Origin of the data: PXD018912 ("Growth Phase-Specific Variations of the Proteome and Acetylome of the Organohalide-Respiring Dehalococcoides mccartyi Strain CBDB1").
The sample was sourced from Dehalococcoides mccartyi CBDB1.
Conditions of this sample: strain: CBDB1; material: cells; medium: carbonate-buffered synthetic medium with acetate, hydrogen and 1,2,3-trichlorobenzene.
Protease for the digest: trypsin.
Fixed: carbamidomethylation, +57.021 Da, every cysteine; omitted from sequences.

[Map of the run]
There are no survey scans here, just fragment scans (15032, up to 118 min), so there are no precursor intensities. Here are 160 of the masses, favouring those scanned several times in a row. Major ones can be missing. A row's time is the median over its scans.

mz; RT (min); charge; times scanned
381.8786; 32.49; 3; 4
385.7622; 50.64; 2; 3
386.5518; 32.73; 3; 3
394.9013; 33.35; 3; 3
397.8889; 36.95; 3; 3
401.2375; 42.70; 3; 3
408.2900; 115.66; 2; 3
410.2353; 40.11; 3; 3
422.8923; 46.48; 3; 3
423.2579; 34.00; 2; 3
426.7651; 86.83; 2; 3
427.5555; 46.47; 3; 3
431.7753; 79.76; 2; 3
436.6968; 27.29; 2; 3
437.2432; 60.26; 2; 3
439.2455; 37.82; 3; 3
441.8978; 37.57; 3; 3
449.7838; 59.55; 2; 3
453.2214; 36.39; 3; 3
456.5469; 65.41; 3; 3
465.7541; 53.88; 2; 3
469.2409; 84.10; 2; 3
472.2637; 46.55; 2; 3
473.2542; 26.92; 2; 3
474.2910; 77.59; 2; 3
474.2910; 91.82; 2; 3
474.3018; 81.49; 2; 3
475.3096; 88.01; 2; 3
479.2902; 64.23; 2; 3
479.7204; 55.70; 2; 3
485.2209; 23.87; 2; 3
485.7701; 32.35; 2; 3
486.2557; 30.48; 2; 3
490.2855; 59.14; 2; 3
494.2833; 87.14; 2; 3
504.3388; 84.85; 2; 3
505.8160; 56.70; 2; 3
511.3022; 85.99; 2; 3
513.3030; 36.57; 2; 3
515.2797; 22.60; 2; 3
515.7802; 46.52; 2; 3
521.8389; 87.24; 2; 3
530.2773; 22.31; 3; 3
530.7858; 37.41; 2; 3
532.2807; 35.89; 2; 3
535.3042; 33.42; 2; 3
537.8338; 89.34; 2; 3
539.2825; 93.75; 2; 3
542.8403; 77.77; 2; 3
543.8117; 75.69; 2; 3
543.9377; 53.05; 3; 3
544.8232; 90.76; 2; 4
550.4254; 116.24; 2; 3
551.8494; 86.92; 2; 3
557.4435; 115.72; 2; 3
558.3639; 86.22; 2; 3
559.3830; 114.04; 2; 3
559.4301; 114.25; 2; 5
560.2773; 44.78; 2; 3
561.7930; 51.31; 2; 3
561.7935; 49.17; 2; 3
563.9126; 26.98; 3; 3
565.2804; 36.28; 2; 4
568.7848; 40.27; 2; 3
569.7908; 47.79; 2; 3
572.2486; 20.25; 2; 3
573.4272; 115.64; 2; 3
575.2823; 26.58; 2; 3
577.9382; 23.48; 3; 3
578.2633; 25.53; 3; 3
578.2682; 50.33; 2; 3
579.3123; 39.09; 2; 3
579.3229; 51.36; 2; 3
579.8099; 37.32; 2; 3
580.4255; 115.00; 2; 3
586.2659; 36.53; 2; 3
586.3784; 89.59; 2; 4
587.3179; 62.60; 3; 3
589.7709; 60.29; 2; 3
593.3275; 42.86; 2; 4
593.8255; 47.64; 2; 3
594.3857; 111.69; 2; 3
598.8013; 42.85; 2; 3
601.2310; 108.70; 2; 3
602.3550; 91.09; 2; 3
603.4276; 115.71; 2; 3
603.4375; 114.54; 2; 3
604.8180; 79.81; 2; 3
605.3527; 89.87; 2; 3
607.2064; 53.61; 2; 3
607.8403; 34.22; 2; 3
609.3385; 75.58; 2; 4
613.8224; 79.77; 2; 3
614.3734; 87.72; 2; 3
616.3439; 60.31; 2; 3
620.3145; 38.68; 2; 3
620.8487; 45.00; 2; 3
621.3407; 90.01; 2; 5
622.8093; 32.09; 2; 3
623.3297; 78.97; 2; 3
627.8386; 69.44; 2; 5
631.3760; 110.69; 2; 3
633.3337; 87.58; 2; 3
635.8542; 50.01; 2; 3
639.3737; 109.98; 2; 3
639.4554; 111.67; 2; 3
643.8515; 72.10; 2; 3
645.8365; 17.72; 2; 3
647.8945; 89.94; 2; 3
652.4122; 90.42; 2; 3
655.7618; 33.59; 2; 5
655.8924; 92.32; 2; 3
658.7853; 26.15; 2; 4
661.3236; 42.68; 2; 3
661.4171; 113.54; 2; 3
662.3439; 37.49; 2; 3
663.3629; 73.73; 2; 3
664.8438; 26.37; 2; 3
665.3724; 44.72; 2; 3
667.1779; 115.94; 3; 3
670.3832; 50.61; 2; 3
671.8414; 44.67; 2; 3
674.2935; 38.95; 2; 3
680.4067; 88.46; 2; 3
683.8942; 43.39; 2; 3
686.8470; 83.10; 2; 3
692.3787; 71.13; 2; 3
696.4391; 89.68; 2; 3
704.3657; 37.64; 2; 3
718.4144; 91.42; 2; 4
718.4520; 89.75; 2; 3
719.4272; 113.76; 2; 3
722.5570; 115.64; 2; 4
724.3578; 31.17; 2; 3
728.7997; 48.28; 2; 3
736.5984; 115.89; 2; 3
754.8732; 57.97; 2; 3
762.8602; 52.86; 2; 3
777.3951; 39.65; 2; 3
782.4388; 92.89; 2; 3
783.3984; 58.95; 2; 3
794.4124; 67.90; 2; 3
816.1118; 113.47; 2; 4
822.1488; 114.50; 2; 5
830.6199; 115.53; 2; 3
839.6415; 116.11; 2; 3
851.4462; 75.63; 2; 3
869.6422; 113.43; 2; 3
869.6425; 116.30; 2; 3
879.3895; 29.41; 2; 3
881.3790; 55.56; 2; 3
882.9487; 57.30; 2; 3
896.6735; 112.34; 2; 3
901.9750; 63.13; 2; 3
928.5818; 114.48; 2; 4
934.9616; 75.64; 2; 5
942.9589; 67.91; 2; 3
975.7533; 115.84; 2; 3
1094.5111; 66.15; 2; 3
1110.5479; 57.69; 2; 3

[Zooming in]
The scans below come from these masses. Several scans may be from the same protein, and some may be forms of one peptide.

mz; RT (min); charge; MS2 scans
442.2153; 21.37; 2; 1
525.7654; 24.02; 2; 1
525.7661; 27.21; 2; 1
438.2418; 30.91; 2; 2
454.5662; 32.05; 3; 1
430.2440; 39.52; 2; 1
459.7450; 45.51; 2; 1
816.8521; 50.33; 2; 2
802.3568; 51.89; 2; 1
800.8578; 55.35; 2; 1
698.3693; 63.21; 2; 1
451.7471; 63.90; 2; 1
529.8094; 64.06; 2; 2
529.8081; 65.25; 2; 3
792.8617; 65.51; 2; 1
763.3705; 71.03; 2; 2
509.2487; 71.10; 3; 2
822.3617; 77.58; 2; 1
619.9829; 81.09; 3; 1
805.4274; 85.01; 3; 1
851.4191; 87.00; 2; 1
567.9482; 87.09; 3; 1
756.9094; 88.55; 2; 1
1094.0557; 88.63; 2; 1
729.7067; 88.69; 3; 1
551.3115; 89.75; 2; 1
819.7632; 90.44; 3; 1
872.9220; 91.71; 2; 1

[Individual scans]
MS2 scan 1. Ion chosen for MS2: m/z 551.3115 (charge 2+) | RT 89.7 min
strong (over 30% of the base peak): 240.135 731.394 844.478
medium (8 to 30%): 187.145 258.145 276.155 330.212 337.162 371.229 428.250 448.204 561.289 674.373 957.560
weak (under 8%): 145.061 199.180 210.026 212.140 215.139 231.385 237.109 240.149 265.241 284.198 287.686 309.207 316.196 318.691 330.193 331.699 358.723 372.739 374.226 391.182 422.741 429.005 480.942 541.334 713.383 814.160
Top candidate: (+43.01)-TIIGLIGDEK - 0.90
Matched peaks: {"b1": 145.061, "b2-18": 240.135, "b2": 258.145, "y2": 276.155, "int(IIG)": 284.198, "b3": 371.229, "y3": 391.182, "y8^2": 422.741, "b4": 428.250, "y4": 448.204, "b5": 541.334, "y5": 561.289, "y6": 674.373, "y7-18": 713.383, "y7": 731.394, "y8": 844.478, "y9": 957.560}

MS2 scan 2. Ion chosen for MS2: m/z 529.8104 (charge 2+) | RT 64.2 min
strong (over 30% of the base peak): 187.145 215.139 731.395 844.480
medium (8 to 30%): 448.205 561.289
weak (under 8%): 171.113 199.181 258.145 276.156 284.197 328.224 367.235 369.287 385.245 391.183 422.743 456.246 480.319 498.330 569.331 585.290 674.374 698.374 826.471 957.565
Compared with scan 1, the neutral mass is about 43.00 Da lighter. The peaks in common include that scan's y3, y4, y5, y6, y7, y8, y8^2 and y9. Shifted by that mass: scan 1's b2 to 215.139, b3 to 328.224, b4 to 385.245, b5 to 498.330.
Top candidate: TIIGLIGDEK - 0.99
Matched peaks: {"int(IG)": 171.113, "a2": 187.145, "b2": 215.139, "y2-18": 258.145, "y2": 276.156, "int(IIG)": 284.197, "b3": 328.224, "b4-18": 367.235, "b4": 385.245, "y3": 391.183, "y8^2": 422.743, "y4": 448.205, "b5-18": 480.319, "b5": 498.330, "y5": 561.289, "y6": 674.374, "y7": 731.395, "y8-18": 826.471, "y8": 844.480, "y9": 957.565}

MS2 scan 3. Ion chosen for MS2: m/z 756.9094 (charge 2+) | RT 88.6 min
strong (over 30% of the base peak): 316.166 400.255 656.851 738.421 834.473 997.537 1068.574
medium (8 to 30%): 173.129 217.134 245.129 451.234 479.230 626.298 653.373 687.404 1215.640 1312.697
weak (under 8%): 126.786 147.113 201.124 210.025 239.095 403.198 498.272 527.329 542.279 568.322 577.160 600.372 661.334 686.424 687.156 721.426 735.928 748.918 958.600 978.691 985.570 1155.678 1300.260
Top candidate: SIPFAYFSSLPGVK - 0.99
Matched peaks: {"y1": 147.113, "a2": 173.129, "b2": 201.124, "int(PF-28)": 217.134, "int(PF)": 245.129, "int(PFA)": 316.166, "y4": 400.255, "int(PFAY)": 479.230, "b5-18": 498.272, "y6": 600.372, "int(PFAYF)": 626.298, "y12^2": 656.851, "b6-18": 661.334, "y7": 687.404, "y8": 834.473, "y9": 997.537, "y10": 1068.574, "y11": 1215.640, "y12": 1312.697}

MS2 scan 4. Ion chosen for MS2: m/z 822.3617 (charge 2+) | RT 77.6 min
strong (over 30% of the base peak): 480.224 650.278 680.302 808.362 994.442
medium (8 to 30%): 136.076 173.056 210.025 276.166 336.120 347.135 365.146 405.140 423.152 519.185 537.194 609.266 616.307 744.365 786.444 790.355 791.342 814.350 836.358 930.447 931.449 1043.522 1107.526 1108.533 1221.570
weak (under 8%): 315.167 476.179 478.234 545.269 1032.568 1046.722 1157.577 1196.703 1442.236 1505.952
Top candidate: (+43.01)-EYSNLWQAEGM(+15.99)TR - 0.90
Matched peaks: {"Imm-Y": 136.076, "b1": 173.056, "y2": 276.166, "int(SNL)": 315.167, "b2": 336.120, "int(YSN-18)": 347.135, "int(YSN)": 365.146, "b3-18": 405.140, "b3": 423.152, "int(YSNL)": 478.234, "y4": 480.224, "b4-18": 519.185, "b4": 537.194, "y5-64": 545.269, "y5": 609.266, "y6-64": 616.307, "b5": 650.278, "y6": 680.302, "y7-64": 744.365, "y7-18": 790.355, "y7-17": 791.342, "y7": 808.362, "b6": 836.358, "y8-64": 930.447, "y8-64 M+1": 931.449, "y8": 994.442, "y9-64": 1043.522, "y9": 1107.526, "y9 M+1": 1108.533, "y10-64": 1157.577, "y10": 1221.570}

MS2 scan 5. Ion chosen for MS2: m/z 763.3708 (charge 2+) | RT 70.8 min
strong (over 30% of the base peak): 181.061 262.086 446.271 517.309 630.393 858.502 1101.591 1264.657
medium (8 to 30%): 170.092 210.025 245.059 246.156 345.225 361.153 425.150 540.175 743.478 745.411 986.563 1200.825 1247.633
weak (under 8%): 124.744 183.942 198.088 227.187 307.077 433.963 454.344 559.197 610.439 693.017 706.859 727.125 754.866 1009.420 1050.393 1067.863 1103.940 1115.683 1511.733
Top candidate: NM(+15.99)YDQDLLATVAR - 0.99
Matched peaks: {"b2-64": 198.088, "b2-17": 245.059, "y2": 246.156, "b2": 262.086, "y3": 345.225, "b3-64": 361.153, "b3": 425.150, "y4": 446.271, "y5": 517.309, "b4": 540.175, "y6": 630.393, "y7": 743.478, "y8": 858.502, "y9": 986.563, "b8": 1009.420, "y10": 1101.591, "y11-17": 1247.633, "y11": 1264.657}

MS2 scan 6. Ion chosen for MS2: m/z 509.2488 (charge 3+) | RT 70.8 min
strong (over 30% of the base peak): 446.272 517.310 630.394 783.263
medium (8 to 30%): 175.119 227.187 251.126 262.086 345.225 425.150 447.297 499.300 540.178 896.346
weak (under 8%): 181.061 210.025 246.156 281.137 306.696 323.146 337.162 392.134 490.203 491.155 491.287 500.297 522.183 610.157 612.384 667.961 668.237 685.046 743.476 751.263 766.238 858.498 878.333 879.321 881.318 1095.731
Same neutral mass as scan 5, at another charge and at about the same time. Shared peaks include scan 5's b4, y2, y3, y4, y5, y6, y7 and y8.
Top candidate: NM(+15.99)YDQDLLATVAR - 0.99
Matched peaks: {"y1": 175.119, "y2": 246.156, "b2": 262.086, "y6-18^2": 306.696, "y3": 345.225, "b3": 425.150, "y4": 446.272, "y5-18": 499.300, "y5": 517.310, "int(YDQD)": 522.183, "b4": 540.178, "y6-18": 612.384, "y6": 630.394, "b5": 668.237, "y7": 743.476, "b6-17": 766.238, "b6": 783.263, "y8": 858.498, "b7-18": 878.333, "b7-17": 879.321, "b7": 896.346}

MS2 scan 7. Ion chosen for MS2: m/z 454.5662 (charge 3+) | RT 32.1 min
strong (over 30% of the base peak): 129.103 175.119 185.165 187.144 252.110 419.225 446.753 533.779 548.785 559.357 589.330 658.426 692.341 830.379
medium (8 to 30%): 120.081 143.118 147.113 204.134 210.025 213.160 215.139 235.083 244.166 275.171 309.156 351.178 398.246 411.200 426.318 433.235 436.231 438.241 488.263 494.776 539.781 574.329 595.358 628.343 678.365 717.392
Top candidate: SSVHSFQGLGSAGK - 0.99
Matched peaks: {"Imm-F": 120.081, "y1-18": 129.103, "y1": 147.113, "y2": 204.134, "y3": 275.171, "b4": 411.200, "y5": 419.225, "y7": 589.330, "y8": 717.392, "b8": 830.379}

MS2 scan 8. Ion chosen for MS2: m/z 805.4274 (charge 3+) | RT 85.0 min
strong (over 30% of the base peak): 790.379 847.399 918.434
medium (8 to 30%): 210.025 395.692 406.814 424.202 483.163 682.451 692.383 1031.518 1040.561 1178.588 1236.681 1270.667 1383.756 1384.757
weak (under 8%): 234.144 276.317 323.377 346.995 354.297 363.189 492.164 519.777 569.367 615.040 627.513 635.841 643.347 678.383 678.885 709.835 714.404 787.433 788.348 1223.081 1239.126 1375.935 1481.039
Top candidate: VKDIIIGGDEPVFIAGPCAVESK - 0.90
Matched peaks: {"y2": 234.144, "y3": 363.189, "y7^2": 395.692, "y8^2": 424.202, "b5": 569.367, "b6": 682.451, "b13^2": 692.383, "y7": 790.379, "y8": 847.399, "y9": 918.434, "y10": 1031.518, "b10": 1040.561, "y11": 1178.588, "b12": 1236.681, "b13": 1383.756, "b13 M+1": 1384.757}

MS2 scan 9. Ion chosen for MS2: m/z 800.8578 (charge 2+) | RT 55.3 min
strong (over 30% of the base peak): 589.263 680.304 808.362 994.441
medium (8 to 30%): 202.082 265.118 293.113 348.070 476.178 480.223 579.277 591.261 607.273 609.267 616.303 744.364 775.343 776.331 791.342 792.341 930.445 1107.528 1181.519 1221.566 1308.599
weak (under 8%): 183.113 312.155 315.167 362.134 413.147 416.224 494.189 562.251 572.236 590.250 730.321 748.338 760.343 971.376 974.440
Relative to scan 4, the neutral mass is about 43.01 Da lighter. Shared peaks include scan 4's y4, y5, y6, y7, y8, y9 and y10. Moved by the same mass: that scan's b2 to 293.113, b4 to 494.189, b5 to 607.273.
Top candidate: EYSNLWQAEGM(+15.99)TR - 0.99
Matched peaks: {"int(SN)": 202.082, "a2": 265.118, "b2": 293.113, "int(SNL)": 315.167, "b3-18": 362.134, "y4-64": 416.224, "b4-18": 476.178, "y4": 480.223, "b4": 494.189, "a5": 579.277, "b5-18": 589.263, "b5-17": 590.250, "y5-18": 591.261, "b5": 607.273, "y5": 609.267, "y6-64": 616.303, "y6": 680.304, "y7-64": 744.364, "b6-18": 775.343, "b6-17": 776.331, "y7-17": 791.342, "p-17^2": 792.341, "y7": 808.362, "y8-64": 930.445, "b8-18": 974.440, "y8": 994.441, "y9": 1107.528, "y10": 1221.566, "y11": 1308.599}

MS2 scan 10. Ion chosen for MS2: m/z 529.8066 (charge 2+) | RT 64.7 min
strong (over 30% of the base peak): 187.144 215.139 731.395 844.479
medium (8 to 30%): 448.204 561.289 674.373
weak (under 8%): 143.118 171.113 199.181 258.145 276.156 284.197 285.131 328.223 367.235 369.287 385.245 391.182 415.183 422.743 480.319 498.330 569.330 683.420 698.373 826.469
Same precursor as scan 2. Shared peaks include that scan's y2, y3, y4, y5, y6, y7, y8 and y8^2.
Top candidate: TIIGLIGDEK - 0.99
Matched peaks: {"int(IG-28)": 143.118, "int(IG)": 171.113, "a2": 187.144, "b2": 215.139, "y2-18": 258.145, "y2": 276.156, "int(IIG)": 284.197, "b3": 328.223, "b4-18": 367.235, "b4": 385.245, "y3": 391.182, "int(IGDE)": 415.183, "y8^2": 422.743, "y4": 448.204, "b5-18": 480.319, "b5": 498.330, "y5": 561.289, "y6": 674.373, "y7": 731.395, "y8-18": 826.469, "y8": 844.479}

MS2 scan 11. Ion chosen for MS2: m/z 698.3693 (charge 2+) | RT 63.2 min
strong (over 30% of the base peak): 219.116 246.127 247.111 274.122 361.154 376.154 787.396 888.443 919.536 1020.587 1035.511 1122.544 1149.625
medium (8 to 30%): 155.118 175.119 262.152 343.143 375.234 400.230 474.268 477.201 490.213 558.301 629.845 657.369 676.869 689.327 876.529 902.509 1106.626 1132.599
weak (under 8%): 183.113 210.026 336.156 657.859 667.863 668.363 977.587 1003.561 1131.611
Top candidate: M(+15.99)VETPYK(+43.01)LISR - 0.85
Matched peaks: {"y1": 175.119, "b2-64": 183.113, "a2": 219.116, "b2": 247.111, "y2": 262.152, "y3": 375.234, "b3": 376.154, "b4": 477.201, "y7-17": 902.509, "y7": 919.536, "y8-17": 1003.561, "y8": 1020.587, "y9-18": 1131.611, "y9-17": 1132.599, "y9": 1149.625}

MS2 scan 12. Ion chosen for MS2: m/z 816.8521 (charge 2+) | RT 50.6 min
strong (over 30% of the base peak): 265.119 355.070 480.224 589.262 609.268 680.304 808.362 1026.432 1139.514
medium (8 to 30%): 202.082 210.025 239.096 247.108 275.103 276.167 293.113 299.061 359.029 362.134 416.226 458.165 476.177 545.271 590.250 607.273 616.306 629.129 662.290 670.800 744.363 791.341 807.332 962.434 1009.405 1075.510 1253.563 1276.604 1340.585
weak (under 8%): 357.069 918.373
Against scan 9, the neutral mass is about 31.99 Da heavier. Recurring here: scan 9's b2, b5, y4, y5, y6 and y7. Moved by the same mass: that scan's y8 to 1026.432, y9 to 1139.514, y10 to 1253.563, y11 to 1340.585.
Top candidate: EYSNLW(+31.99)QAEGM(+15.99)TR - 0.90
Matched peaks: {"int(SN)": 202.082, "a2": 265.119, "b2-18": 275.103, "y2": 276.167, "b2": 293.113, "b3-18": 362.134, "y4-64": 416.226, "b4-18": 476.177, "y4": 480.224, "y5-64": 545.271, "b5-18": 589.262, "b5-17": 590.250, "b5": 607.273, "y5": 609.268, "y6-64": 616.306, "y6-18": 662.290, "y11^2": 670.800, "y6": 680.304, "y7-64": 744.363, "y7-17": 791.341, "b6-18": 807.332, "y7": 808.362, "y8-64": 962.434, "y8-17": 1009.405, "y8": 1026.432, "y9": 1139.514, "y10": 1253.563, "y11": 1340.585}

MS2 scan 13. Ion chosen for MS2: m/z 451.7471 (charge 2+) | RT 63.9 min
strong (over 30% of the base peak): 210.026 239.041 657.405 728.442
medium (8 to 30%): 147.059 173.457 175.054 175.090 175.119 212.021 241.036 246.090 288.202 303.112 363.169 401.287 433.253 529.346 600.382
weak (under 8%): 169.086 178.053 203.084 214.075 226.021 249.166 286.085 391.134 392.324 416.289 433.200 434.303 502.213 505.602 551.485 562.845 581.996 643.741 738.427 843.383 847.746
Top candidate: (+43.01)-MAGAQILR - 0.85
Matched peaks: {"a1": 147.059, "b1": 175.054, "y1": 175.119, "b2": 246.090, "y2": 288.202, "b3": 303.112, "y3": 401.287, "b5": 502.213, "y4": 529.346, "y5": 600.382, "y6": 657.405, "y7": 728.442}

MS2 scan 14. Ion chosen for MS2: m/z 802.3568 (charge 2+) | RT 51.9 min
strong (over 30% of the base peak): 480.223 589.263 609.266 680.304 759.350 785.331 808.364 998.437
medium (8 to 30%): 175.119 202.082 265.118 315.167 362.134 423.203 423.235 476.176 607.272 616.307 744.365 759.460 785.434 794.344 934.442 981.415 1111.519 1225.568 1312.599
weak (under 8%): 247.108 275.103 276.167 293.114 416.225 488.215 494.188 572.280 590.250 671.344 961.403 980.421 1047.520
Top candidate: EYSNLWQAEGM(+15.99)TR at M+3 - 0.90
Matched peaks: {"y1": 175.119, "int(SN)": 202.082, "a2": 265.118, "b2-18": 275.103, "y2": 276.167, "b2": 293.114, "int(SNL)": 315.167, "b3-18": 362.134, "y4-64": 416.225, "y3": 423.203, "b4-18": 476.176, "y4": 480.223, "b4": 494.188, "b5-18": 589.263, "b5-17": 590.250, "b5": 607.272, "y5": 609.266, "y6-64": 616.307, "y6": 680.304, "y7-64": 744.365, "y7": 808.364}

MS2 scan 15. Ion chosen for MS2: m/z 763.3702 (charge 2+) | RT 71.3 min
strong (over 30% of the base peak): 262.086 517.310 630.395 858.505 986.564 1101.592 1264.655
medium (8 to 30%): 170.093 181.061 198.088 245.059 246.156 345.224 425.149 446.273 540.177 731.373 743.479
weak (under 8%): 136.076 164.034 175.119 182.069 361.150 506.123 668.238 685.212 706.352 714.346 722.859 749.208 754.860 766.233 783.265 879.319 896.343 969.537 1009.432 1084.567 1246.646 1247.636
Same precursor as scan 5. The peaks in common include that scan's y4, y5, y6, y7, y8, y9, y10 and y11.
Top candidate: NM(+15.99)YDQDLLATVAR - 0.99
Matched peaks: {"Imm-Y": 136.076, "y1": 175.119, "b2-64": 198.088, "b2-17": 245.059, "y2": 246.156, "b2": 262.086, "y3": 345.224, "b3-64": 361.150, "b3": 425.149, "y4": 446.273, "y5": 517.310, "b4": 540.177, "y6": 630.395, "b5": 668.238, "y12^2": 706.352, "p-64^2": 731.373, "y7": 743.479, "p-17^2": 754.860, "b6-17": 766.233, "b6": 783.265, "y8": 858.505, "b7-17": 879.319, "b7": 896.343, "y9-17": 969.537, "y9": 986.564, "b8": 1009.432, "y10-17": 1084.567, "y10": 1101.592, "y11-18": 1246.646, "y11-17": 1247.636, "y11": 1264.655}

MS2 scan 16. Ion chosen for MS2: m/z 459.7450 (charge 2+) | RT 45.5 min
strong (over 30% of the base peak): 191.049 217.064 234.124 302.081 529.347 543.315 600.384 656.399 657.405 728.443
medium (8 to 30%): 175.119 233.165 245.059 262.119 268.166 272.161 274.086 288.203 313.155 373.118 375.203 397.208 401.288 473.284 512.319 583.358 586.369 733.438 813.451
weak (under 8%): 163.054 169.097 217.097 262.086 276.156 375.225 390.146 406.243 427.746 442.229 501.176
Against scan 13, the neutral mass is about 16.00 Da heavier. Recurring here: that scan's y1, y2, y3, y4, y5, y6 and y7. Shifted by that mass: that scan's b1 to 191.049, b2 to 262.086.
Top candidate: (+43.01)-M(+15.99)AGAQILR - 0.90
Matched peaks: {"a1": 163.054, "y1": 175.119, "b1": 191.049, "b2": 262.086, "y2": 288.203, "b4": 390.146, "y3": 401.288, "p-64^2": 427.746, "b5-17": 501.176, "y4-17": 512.319, "y4": 529.347, "y5-17": 583.358, "y5": 600.384, "y6": 657.405, "y7": 728.443}

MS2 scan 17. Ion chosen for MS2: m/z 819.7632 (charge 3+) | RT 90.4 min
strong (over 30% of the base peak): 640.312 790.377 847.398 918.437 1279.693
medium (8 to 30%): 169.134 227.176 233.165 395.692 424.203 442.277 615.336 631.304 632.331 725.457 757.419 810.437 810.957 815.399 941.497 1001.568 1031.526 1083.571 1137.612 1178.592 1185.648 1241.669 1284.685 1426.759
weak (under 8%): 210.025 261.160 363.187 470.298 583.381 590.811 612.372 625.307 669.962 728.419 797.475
Top candidate: (+43.01)-VKDIIIGGDEPVFIAGPCAVESK - 0.25
Matched peaks: {"int(II)": 227.176, "int(FI-28)": 233.165, "int(FI)": 261.160, "y3": 363.187, "y7^2": 395.692, "y8^2": 424.203, "int(KDII)": 470.298, "b11^2": 590.811, "b5": 612.372, "b6": 725.457, "y7": 790.377, "y8": 847.398, "y9": 918.437, "y10": 1031.526, "b10": 1083.571, "y11": 1178.592, "b12": 1279.693, "b13": 1426.759}

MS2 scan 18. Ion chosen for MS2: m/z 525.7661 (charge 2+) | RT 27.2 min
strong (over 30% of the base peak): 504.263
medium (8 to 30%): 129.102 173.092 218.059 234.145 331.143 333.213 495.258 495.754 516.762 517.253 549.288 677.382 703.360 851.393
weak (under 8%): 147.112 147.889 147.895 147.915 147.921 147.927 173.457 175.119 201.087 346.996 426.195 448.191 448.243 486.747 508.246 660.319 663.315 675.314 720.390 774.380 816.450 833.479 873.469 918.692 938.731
Top candidate: CGLK(+43.01)TDVSK - 0.90
Matched peaks: {"y1-18": 129.102, "y1": 147.112, "b2": 218.059, "y2": 234.145, "b3": 331.143, "y3": 333.213, "y4": 448.243, "p-18^2": 516.762, "p-17^2": 517.253, "y5": 549.288, "y6-17": 703.360, "y6": 720.390, "y7-17": 816.450, "y7": 833.479, "y8-17": 873.469}

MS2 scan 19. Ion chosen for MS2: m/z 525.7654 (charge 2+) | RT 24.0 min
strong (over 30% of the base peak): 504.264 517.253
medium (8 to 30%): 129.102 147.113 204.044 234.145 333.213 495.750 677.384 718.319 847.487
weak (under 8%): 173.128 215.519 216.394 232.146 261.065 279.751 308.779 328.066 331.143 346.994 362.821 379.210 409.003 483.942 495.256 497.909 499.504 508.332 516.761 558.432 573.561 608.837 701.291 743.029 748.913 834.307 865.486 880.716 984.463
Same precursor as scan 18, but 3 min earlier. A modification may sit on another residue here, which would move the fragments between the two sites. Shared peaks include that scan's y1, y2 and y3.
Top candidate: (+43.01)-CGLKTDVSK - 0.90
Matched peaks: {"y1-18": 129.102, "y1": 147.113, "b1": 204.044, "y2": 234.145, "b2": 261.065, "y3": 333.213, "p-18^2": 516.761, "p-17^2": 517.253, "y6": 677.384, "b6-17": 701.291, "b6": 718.319, "y8": 847.487}

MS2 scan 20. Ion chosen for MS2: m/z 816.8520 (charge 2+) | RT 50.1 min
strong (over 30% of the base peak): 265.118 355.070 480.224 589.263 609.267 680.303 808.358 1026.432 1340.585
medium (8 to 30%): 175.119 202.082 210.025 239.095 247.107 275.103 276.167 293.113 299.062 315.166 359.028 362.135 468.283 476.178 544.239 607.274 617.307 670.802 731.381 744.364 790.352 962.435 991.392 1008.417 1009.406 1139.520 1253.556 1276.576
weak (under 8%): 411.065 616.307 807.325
The same precursor as scan 12. Shared peaks include scan 12's y5, y6, y7, y8, y9, y10, y11 and y11^2.
Top candidate: EYSNLW(+31.99)QAEGM(+15.99)TR - 0.90
Matched peaks: {"y1": 175.119, "int(SN)": 202.082, "a2": 265.118, "b2-18": 275.103, "y2": 276.167, "b2": 293.113, "int(SNL)": 315.166, "b3-18": 362.135, "b4-18": 476.178, "y4": 480.224, "b5-18": 589.263, "b5": 607.274, "y5": 609.267, "y6-64": 616.307, "y11^2": 670.802, "y6": 680.303, "y7-64": 744.364, "y7-18": 790.352, "b6-18": 807.325, "y7": 808.358, "y8-64": 962.435, "y8-18": 1008.417, "y8-17": 1009.406, "y8": 1026.432, "y9": 1139.520, "y10": 1253.556, "y11": 1340.585}

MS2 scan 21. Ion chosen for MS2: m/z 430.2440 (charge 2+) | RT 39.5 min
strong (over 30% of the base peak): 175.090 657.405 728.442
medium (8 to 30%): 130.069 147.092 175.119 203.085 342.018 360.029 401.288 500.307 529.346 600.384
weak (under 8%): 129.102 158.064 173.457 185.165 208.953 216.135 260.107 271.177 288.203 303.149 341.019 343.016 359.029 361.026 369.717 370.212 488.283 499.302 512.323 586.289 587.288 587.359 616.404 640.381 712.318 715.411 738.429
Against scan 13, the neutral mass is about 43.01 Da lighter. The peaks in common include that scan's y1, y2, y3, y4, y5, y6 and y7. Shifted by that mass: scan 13's b2 to 203.085, b3 to 260.107.
Top candidate: MAGAQILR - 0.99
Matched peaks: {"a2": 175.090, "y1": 175.119, "b2": 203.085, "b3": 260.107, "y2-17": 271.177, "y2": 288.203, "int(GAQI)": 370.212, "y3": 401.288, "y4-17": 512.323, "y4": 529.346, "y5": 600.384, "y6-17": 640.381, "y6": 657.405, "y7": 728.442}

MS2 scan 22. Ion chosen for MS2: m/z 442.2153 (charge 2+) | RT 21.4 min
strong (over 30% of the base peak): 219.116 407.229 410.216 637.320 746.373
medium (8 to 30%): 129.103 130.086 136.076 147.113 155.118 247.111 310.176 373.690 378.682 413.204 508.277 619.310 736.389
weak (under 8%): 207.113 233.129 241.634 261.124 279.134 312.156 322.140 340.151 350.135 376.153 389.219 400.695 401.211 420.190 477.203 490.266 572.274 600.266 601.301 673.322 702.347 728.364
Compared with scan 11, the neutral mass is about 512.31 Da lighter. Recurring here: that scan's b2, b3 and b4. Moved by the same mass: that scan's y7 to 407.229 (y3 here), y8 to 508.277 (y4 here), y9 to 637.320 (y5 here).
Top candidate: M(+15.99)VETPYK - 0.99
Matched peaks: {"y1-18": 129.103, "y1-17": 130.086, "Imm-Y": 136.076, "y1": 147.113, "a2": 219.116, "int(PY-28)": 233.129, "b2": 247.111, "int(PY)": 261.124, "y2": 310.176, "b3-64": 312.156, "b3": 376.153, "y3-18": 389.219, "y3": 407.229, "p-64^2": 410.216, "b4-64": 413.204, "b4": 477.203, "y4-18": 490.266, "y4": 508.277, "y5-18": 619.310, "y5": 637.320, "b6-64": 673.322, "y6": 736.389}

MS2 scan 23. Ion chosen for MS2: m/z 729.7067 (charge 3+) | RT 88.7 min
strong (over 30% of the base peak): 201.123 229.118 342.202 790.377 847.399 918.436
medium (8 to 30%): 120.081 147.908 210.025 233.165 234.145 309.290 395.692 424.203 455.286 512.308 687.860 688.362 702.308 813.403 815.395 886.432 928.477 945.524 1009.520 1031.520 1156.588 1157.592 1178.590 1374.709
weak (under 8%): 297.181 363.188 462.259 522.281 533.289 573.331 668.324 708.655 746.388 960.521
Relative to scan 8, the neutral mass is about 227.16 Da lighter. Recurring here: scan 8's y3, y7, y7^2, y8, y8^2, y9, y10 and y11. Moved by the same mass: that scan's b5 to 342.202 (b3 here), b6 to 455.286 (b4 here), b10 to 813.403 (b8 here), b12 to 1009.520 (b10 here), b13 to 1156.588 (b11 here).
Top candidate: DIIIGGDEPVFIAGPCAVESK - 0.99
Matched peaks: {"Imm-F": 120.081, "a2": 201.123, "b2": 229.118, "y2": 234.145, "b3": 342.202, "y3": 363.188, "y7^2": 395.692, "y8^2": 424.203, "b4": 455.286, "y4": 462.259, "b5": 512.308, "y5": 533.289, "y13^2": 687.860, "y13^2 M+1": 688.362, "y7": 790.377, "b8": 813.403, "y8": 847.399, "y9": 918.436, "b10": 1009.520, "y10": 1031.520, "b11": 1156.588, "y11": 1178.590, "y13": 1374.709}

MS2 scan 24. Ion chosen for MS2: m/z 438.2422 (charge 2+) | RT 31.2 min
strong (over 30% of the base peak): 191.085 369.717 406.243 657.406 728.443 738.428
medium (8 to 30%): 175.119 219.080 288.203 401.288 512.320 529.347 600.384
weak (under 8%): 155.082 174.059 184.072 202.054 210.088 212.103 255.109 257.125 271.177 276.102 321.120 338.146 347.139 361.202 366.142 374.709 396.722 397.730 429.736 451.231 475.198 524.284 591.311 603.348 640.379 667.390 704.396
Relative to scan 21, the neutral mass is about 16.00 Da heavier. Shared peaks include scan 21's y1, y2, y3, y4, y5, y6 and y7. Moved by the same mass: scan 21's b2 to 219.080, b3 to 276.102.
Top candidate: M(+15.99)AGAQILR - 0.99
Matched peaks: {"b2-64": 155.082, "y1": 175.119, "a2": 191.085, "b3-64": 212.103, "b2": 219.080, "int(GAQ)": 257.125, "y2-17": 271.177, "b3": 276.102, "y2": 288.203, "b4": 347.139, "y3": 401.288, "p-64^2": 406.243, "b5": 475.198, "y4-17": 512.320, "b6-64": 524.284, "y4": 529.347, "y5": 600.384, "y6-17": 640.379, "y6": 657.406, "y7": 728.443}

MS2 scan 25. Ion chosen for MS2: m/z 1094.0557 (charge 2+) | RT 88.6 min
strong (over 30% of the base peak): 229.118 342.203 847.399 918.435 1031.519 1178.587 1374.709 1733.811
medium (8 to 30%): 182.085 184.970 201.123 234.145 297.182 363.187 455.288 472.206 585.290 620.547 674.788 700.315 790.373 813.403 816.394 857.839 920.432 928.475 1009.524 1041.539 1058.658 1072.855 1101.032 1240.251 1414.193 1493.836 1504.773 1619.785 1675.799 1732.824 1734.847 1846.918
Same neutral mass as scan 23, in a different charge state and at about the same time. The peaks in common include that scan's y2, y3, y7, y8, y9, y10, y11 and y13.
Top candidate: DIIIGGDEPVFIAGPCAVESK - 0.99
Matched peaks: {"a2": 201.123, "b2": 229.118, "y2": 234.145, "b3": 342.203, "y3": 363.187, "b4": 455.288, "y7": 790.373, "b8": 813.403, "y8": 847.399, "y9": 918.435, "b10": 1009.524, "y10": 1031.519, "y11": 1178.587, "y13": 1374.709, "y16": 1675.799, "y17": 1732.824}

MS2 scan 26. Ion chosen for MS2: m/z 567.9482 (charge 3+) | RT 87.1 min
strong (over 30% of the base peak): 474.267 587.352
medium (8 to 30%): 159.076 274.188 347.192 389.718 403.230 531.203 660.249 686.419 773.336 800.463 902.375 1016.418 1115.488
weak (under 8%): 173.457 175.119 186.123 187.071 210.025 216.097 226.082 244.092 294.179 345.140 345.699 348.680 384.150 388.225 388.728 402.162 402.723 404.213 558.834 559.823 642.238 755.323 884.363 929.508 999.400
Top candidate: DASQEELENVIAEVR - 0.99
Matched peaks: {"a2": 159.076, "y1": 175.119, "b2": 187.071, "int(SQ)": 216.097, "int(EN-18)": 226.082, "int(EN)": 244.092, "y2": 274.188, "y5^2": 294.179, "int(SQE)": 345.140, "b4-18": 384.150, "b4": 402.162, "y3": 403.230, "y4": 474.267, "b5": 531.203, "y5": 587.352, "b6-18": 642.238, "b6": 660.249, "y6": 686.419, "b7-18": 755.323, "b7": 773.336, "y7": 800.463, "b8-18": 884.363, "b8": 902.375, "y8": 929.508, "b9-17": 999.400, "b9": 1016.418, "b10": 1115.488}

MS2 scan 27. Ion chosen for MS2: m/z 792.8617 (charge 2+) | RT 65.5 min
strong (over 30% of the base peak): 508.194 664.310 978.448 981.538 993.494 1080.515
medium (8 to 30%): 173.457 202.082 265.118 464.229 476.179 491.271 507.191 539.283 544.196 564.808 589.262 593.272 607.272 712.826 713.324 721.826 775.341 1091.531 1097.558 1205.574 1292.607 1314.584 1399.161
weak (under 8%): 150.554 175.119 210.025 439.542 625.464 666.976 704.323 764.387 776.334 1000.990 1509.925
Compared with scan 9, this peptide measures about 15.99 Da lighter. Shared peaks include scan 9's b5. Shifted by that mass: scan 9's y4 to 464.229, y5 to 593.272, y6 to 664.310, y8 to 978.448, y9 to 1091.531.
Top candidate: EYSNLWQAEGMTR - 0.99
Matched peaks: {"y1": 175.119, "int(SN)": 202.082, "a2": 265.118, "y4": 464.229, "b4-18": 476.179, "b5-18": 589.262, "y5": 593.272, "b5": 607.272, "y6": 664.310, "b6-18": 775.341, "y8": 978.448, "y9": 1091.531, "y10": 1205.574, "y11": 1292.607}

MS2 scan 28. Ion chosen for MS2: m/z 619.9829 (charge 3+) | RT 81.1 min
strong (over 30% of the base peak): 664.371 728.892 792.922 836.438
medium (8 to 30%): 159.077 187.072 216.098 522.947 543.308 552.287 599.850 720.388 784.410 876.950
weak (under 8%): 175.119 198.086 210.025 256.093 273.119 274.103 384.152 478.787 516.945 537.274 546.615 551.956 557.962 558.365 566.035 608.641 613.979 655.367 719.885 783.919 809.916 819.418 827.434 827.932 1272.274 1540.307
Top candidate: DASQEELENVIAEVRR - 0.99
Matched peaks: {"a2": 159.077, "y1": 175.119, "b2": 187.072, "int(SQ-18)": 198.086, "int(SQ)": 216.098, "b3-18": 256.093, "b3": 274.103, "b4-18": 384.152, "y8^2": 478.787, "y9^2": 543.308, "y14^3": 557.962, "y10^2": 599.850, "p-18^3": 613.979, "y11-18^2": 655.367, "y11^2": 664.371, "y12-18^2": 719.885, "y12-18^2 M+1": 720.388, "y12^2": 728.892, "y13-18^2": 783.919, "y13-17^2": 784.410, "y13^2": 792.922, "y14-18^2": 827.434, "y14-17^2": 827.932, "y14^2": 836.438}

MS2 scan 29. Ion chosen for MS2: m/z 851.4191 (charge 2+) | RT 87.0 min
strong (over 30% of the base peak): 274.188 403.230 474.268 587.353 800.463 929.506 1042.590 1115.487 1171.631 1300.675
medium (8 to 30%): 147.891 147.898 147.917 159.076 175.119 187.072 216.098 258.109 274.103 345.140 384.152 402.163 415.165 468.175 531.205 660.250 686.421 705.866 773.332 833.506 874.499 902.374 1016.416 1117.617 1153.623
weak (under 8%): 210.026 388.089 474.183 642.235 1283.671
Same neutral mass as scan 26, in a different charge state and at about the same time. The peaks in common include that scan's y1, y2, y3, y4, y5, y6, y7 and y8.
Top candidate: DASQEELENVIAEVR - 0.99
Matched peaks: {"a2": 159.076, "y1": 175.119, "b2": 187.072, "int(SQ)": 216.098, "int(QE)": 258.109, "b3": 274.103, "y2": 274.188, "int(SQE)": 345.140, "b4-18": 384.152, "b4": 402.163, "y3": 403.230, "int(SQEE)": 474.183, "y4": 474.268, "b5": 531.205, "y5": 587.353, "b6-18": 642.235, "b6": 660.250, "y6": 686.421, "y12-18^2": 705.866, "b7": 773.332, "y7": 800.463, "b8": 902.374, "y8": 929.506, "b9": 1016.416, "y9": 1042.590, "b10": 1115.487, "y10-18": 1153.623, "y10": 1171.631, "y11": 1300.675}

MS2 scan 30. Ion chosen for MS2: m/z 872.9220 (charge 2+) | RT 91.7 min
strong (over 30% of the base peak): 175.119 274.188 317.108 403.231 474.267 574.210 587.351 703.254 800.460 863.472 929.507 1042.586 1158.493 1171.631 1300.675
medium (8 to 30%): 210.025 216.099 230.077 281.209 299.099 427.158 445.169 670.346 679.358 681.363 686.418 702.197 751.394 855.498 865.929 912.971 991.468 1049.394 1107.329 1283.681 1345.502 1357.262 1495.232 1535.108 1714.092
Relative to scan 29, the neutral mass is about 43.01 Da heavier. Shared peaks include scan 29's y4, y5, y6, y7, y8, y9, y10 and y11. Moved by the same mass: that scan's b2 to 230.077, b3 to 317.108, b4 to 445.169, b5 to 574.210, b6 to 703.254.
Top candidate: (+43.01)-DASQEELENVIAEVR - 0.90
Matched peaks: {"y1": 175.119, "int(SQ)": 216.099, "b2": 230.077, "y2": 274.188, "b3-18": 299.099, "b3": 317.108, "y3": 403.231, "b4-18": 427.158, "b4": 445.169, "y4": 474.267, "b5": 574.210, "y5": 587.351, "y6": 686.418, "b6": 703.254, "y7": 800.460, "y8": 929.507, "y9": 1042.586, "b10": 1158.493, "y10": 1171.631, "y11": 1300.675}

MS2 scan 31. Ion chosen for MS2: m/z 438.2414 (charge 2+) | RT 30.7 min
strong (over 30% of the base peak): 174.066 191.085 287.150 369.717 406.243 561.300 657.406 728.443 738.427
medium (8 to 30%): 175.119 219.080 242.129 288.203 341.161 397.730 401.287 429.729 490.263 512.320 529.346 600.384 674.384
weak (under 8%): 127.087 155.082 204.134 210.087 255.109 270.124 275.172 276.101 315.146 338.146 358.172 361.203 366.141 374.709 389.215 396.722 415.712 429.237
Same precursor as scan 24. The peaks in common include scan 24's b3, y1, y2, y3, y4, y5, y6 and y7.
Top candidate: M(+15.99)AGAQILR - 0.99
Matched peaks: {"b2-64": 155.082, "y1": 175.119, "a2": 191.085, "b2": 219.080, "b3": 276.101, "y2": 288.203, "y3": 401.287, "p-64^2": 406.243, "p-18^2": 429.237, "p-17^2": 429.729, "y4-17": 512.320, "y4": 529.346, "y5": 600.384, "y6": 657.406, "y7": 728.443}

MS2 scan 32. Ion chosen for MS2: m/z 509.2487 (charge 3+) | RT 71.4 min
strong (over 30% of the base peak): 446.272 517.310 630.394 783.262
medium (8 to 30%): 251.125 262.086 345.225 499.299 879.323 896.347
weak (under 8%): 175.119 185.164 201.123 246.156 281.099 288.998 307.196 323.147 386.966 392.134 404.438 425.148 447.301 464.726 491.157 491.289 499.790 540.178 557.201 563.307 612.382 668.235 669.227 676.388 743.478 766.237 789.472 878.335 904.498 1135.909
Same precursor as scan 6. The peaks in common include that scan's b7, y1, y2, y3, y4, y5, y6 and y7.
Top candidate: NM(+15.99)YDQDLLATVAR - 0.99
Matched peaks: {"y1": 175.119, "int(TV)": 201.123, "y2": 246.156, "b2": 262.086, "y3": 345.225, "b3": 425.148, "y4": 446.272, "y5-18": 499.299, "y5": 517.310, "b4": 540.178, "y6-18": 612.382, "y6": 630.394, "b5": 668.235, "y7": 743.478, "b6-17": 766.237, "b6": 783.262, "b7-18": 878.335, "b7-17": 879.323, "b7": 896.347}

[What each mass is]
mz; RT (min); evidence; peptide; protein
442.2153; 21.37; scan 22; M(+15.99)VETPYK; aroF
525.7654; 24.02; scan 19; (+43.01)-CGLKTDVSK; aroF
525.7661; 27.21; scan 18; CGLK(+43.01)TDVSK; aroF
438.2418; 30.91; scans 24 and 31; M(+15.99)AGAQILR; aroF
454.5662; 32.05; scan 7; SSVHSFQGLGSAGK; aroF
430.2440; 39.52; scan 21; MAGAQILR; aroF
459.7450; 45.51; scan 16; (+43.01)-M(+15.99)AGAQILR; aroF
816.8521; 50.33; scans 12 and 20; EYSNLW(+31.99)QAEGM(+15.99)TR; aroF
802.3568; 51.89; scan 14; EYSNLWQAEGM(+15.99)TR at M+3; aroF
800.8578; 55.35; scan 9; EYSNLWQAEGM(+15.99)TR; aroF
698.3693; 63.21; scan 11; M(+15.99)VETPYK(+43.01)LISR; aroF
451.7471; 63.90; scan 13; (+43.01)-MAGAQILR; aroF
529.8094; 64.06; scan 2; TIIGLIGDEK; aroF
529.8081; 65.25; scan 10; TIIGLIGDEK; aroF
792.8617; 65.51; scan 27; EYSNLWQAEGMTR; aroF
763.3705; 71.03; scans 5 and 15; NM(+15.99)YDQDLLATVAR; aroF
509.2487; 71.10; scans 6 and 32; NM(+15.99)YDQDLLATVAR; aroF
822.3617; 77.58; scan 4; (+43.01)-EYSNLWQAEGM(+15.99)TR; aroF
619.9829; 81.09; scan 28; DASQEELENVIAEVRR; aroF
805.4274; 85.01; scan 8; VKDIIIGGDEPVFIAGPCAVESK; aroF
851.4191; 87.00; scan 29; DASQEELENVIAEVR; aroF
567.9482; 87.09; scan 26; DASQEELENVIAEVR; aroF
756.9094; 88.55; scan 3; SIPFAYFSSLPGVK; aroF
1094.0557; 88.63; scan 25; DIIIGGDEPVFIAGPCAVESK; aroF
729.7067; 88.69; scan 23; DIIIGGDEPVFIAGPCAVESK; aroF
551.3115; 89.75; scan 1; (+43.01)-TIIGLIGDEK; aroF
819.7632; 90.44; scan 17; (+43.01)-VKDIIIGGDEPVFIAGPCAVESK (only a guess); aroF, if the peptide is right
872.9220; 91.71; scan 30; (+43.01)-DASQEELENVIAEVR; aroF

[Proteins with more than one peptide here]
- Scans 1, 2, 3, 4, 5, 6, 7, 8, 9, 10, 11, 12, 13, 14, 15, 16, 18, 19, 20, 21, 22, 23, 24, 25, 26, 27, 28, 29, 30, 31 and 32: 13 peptides of Phospho-2-dehydro-3-deoxyheptonate aldolase (aroF, A0A916NUH4). These scans cover residues 7-31, 36-59, 63-86, 90-112, 124-131, 139-152 and 199-211 of its 351 residues. Scan 17 may belong here too.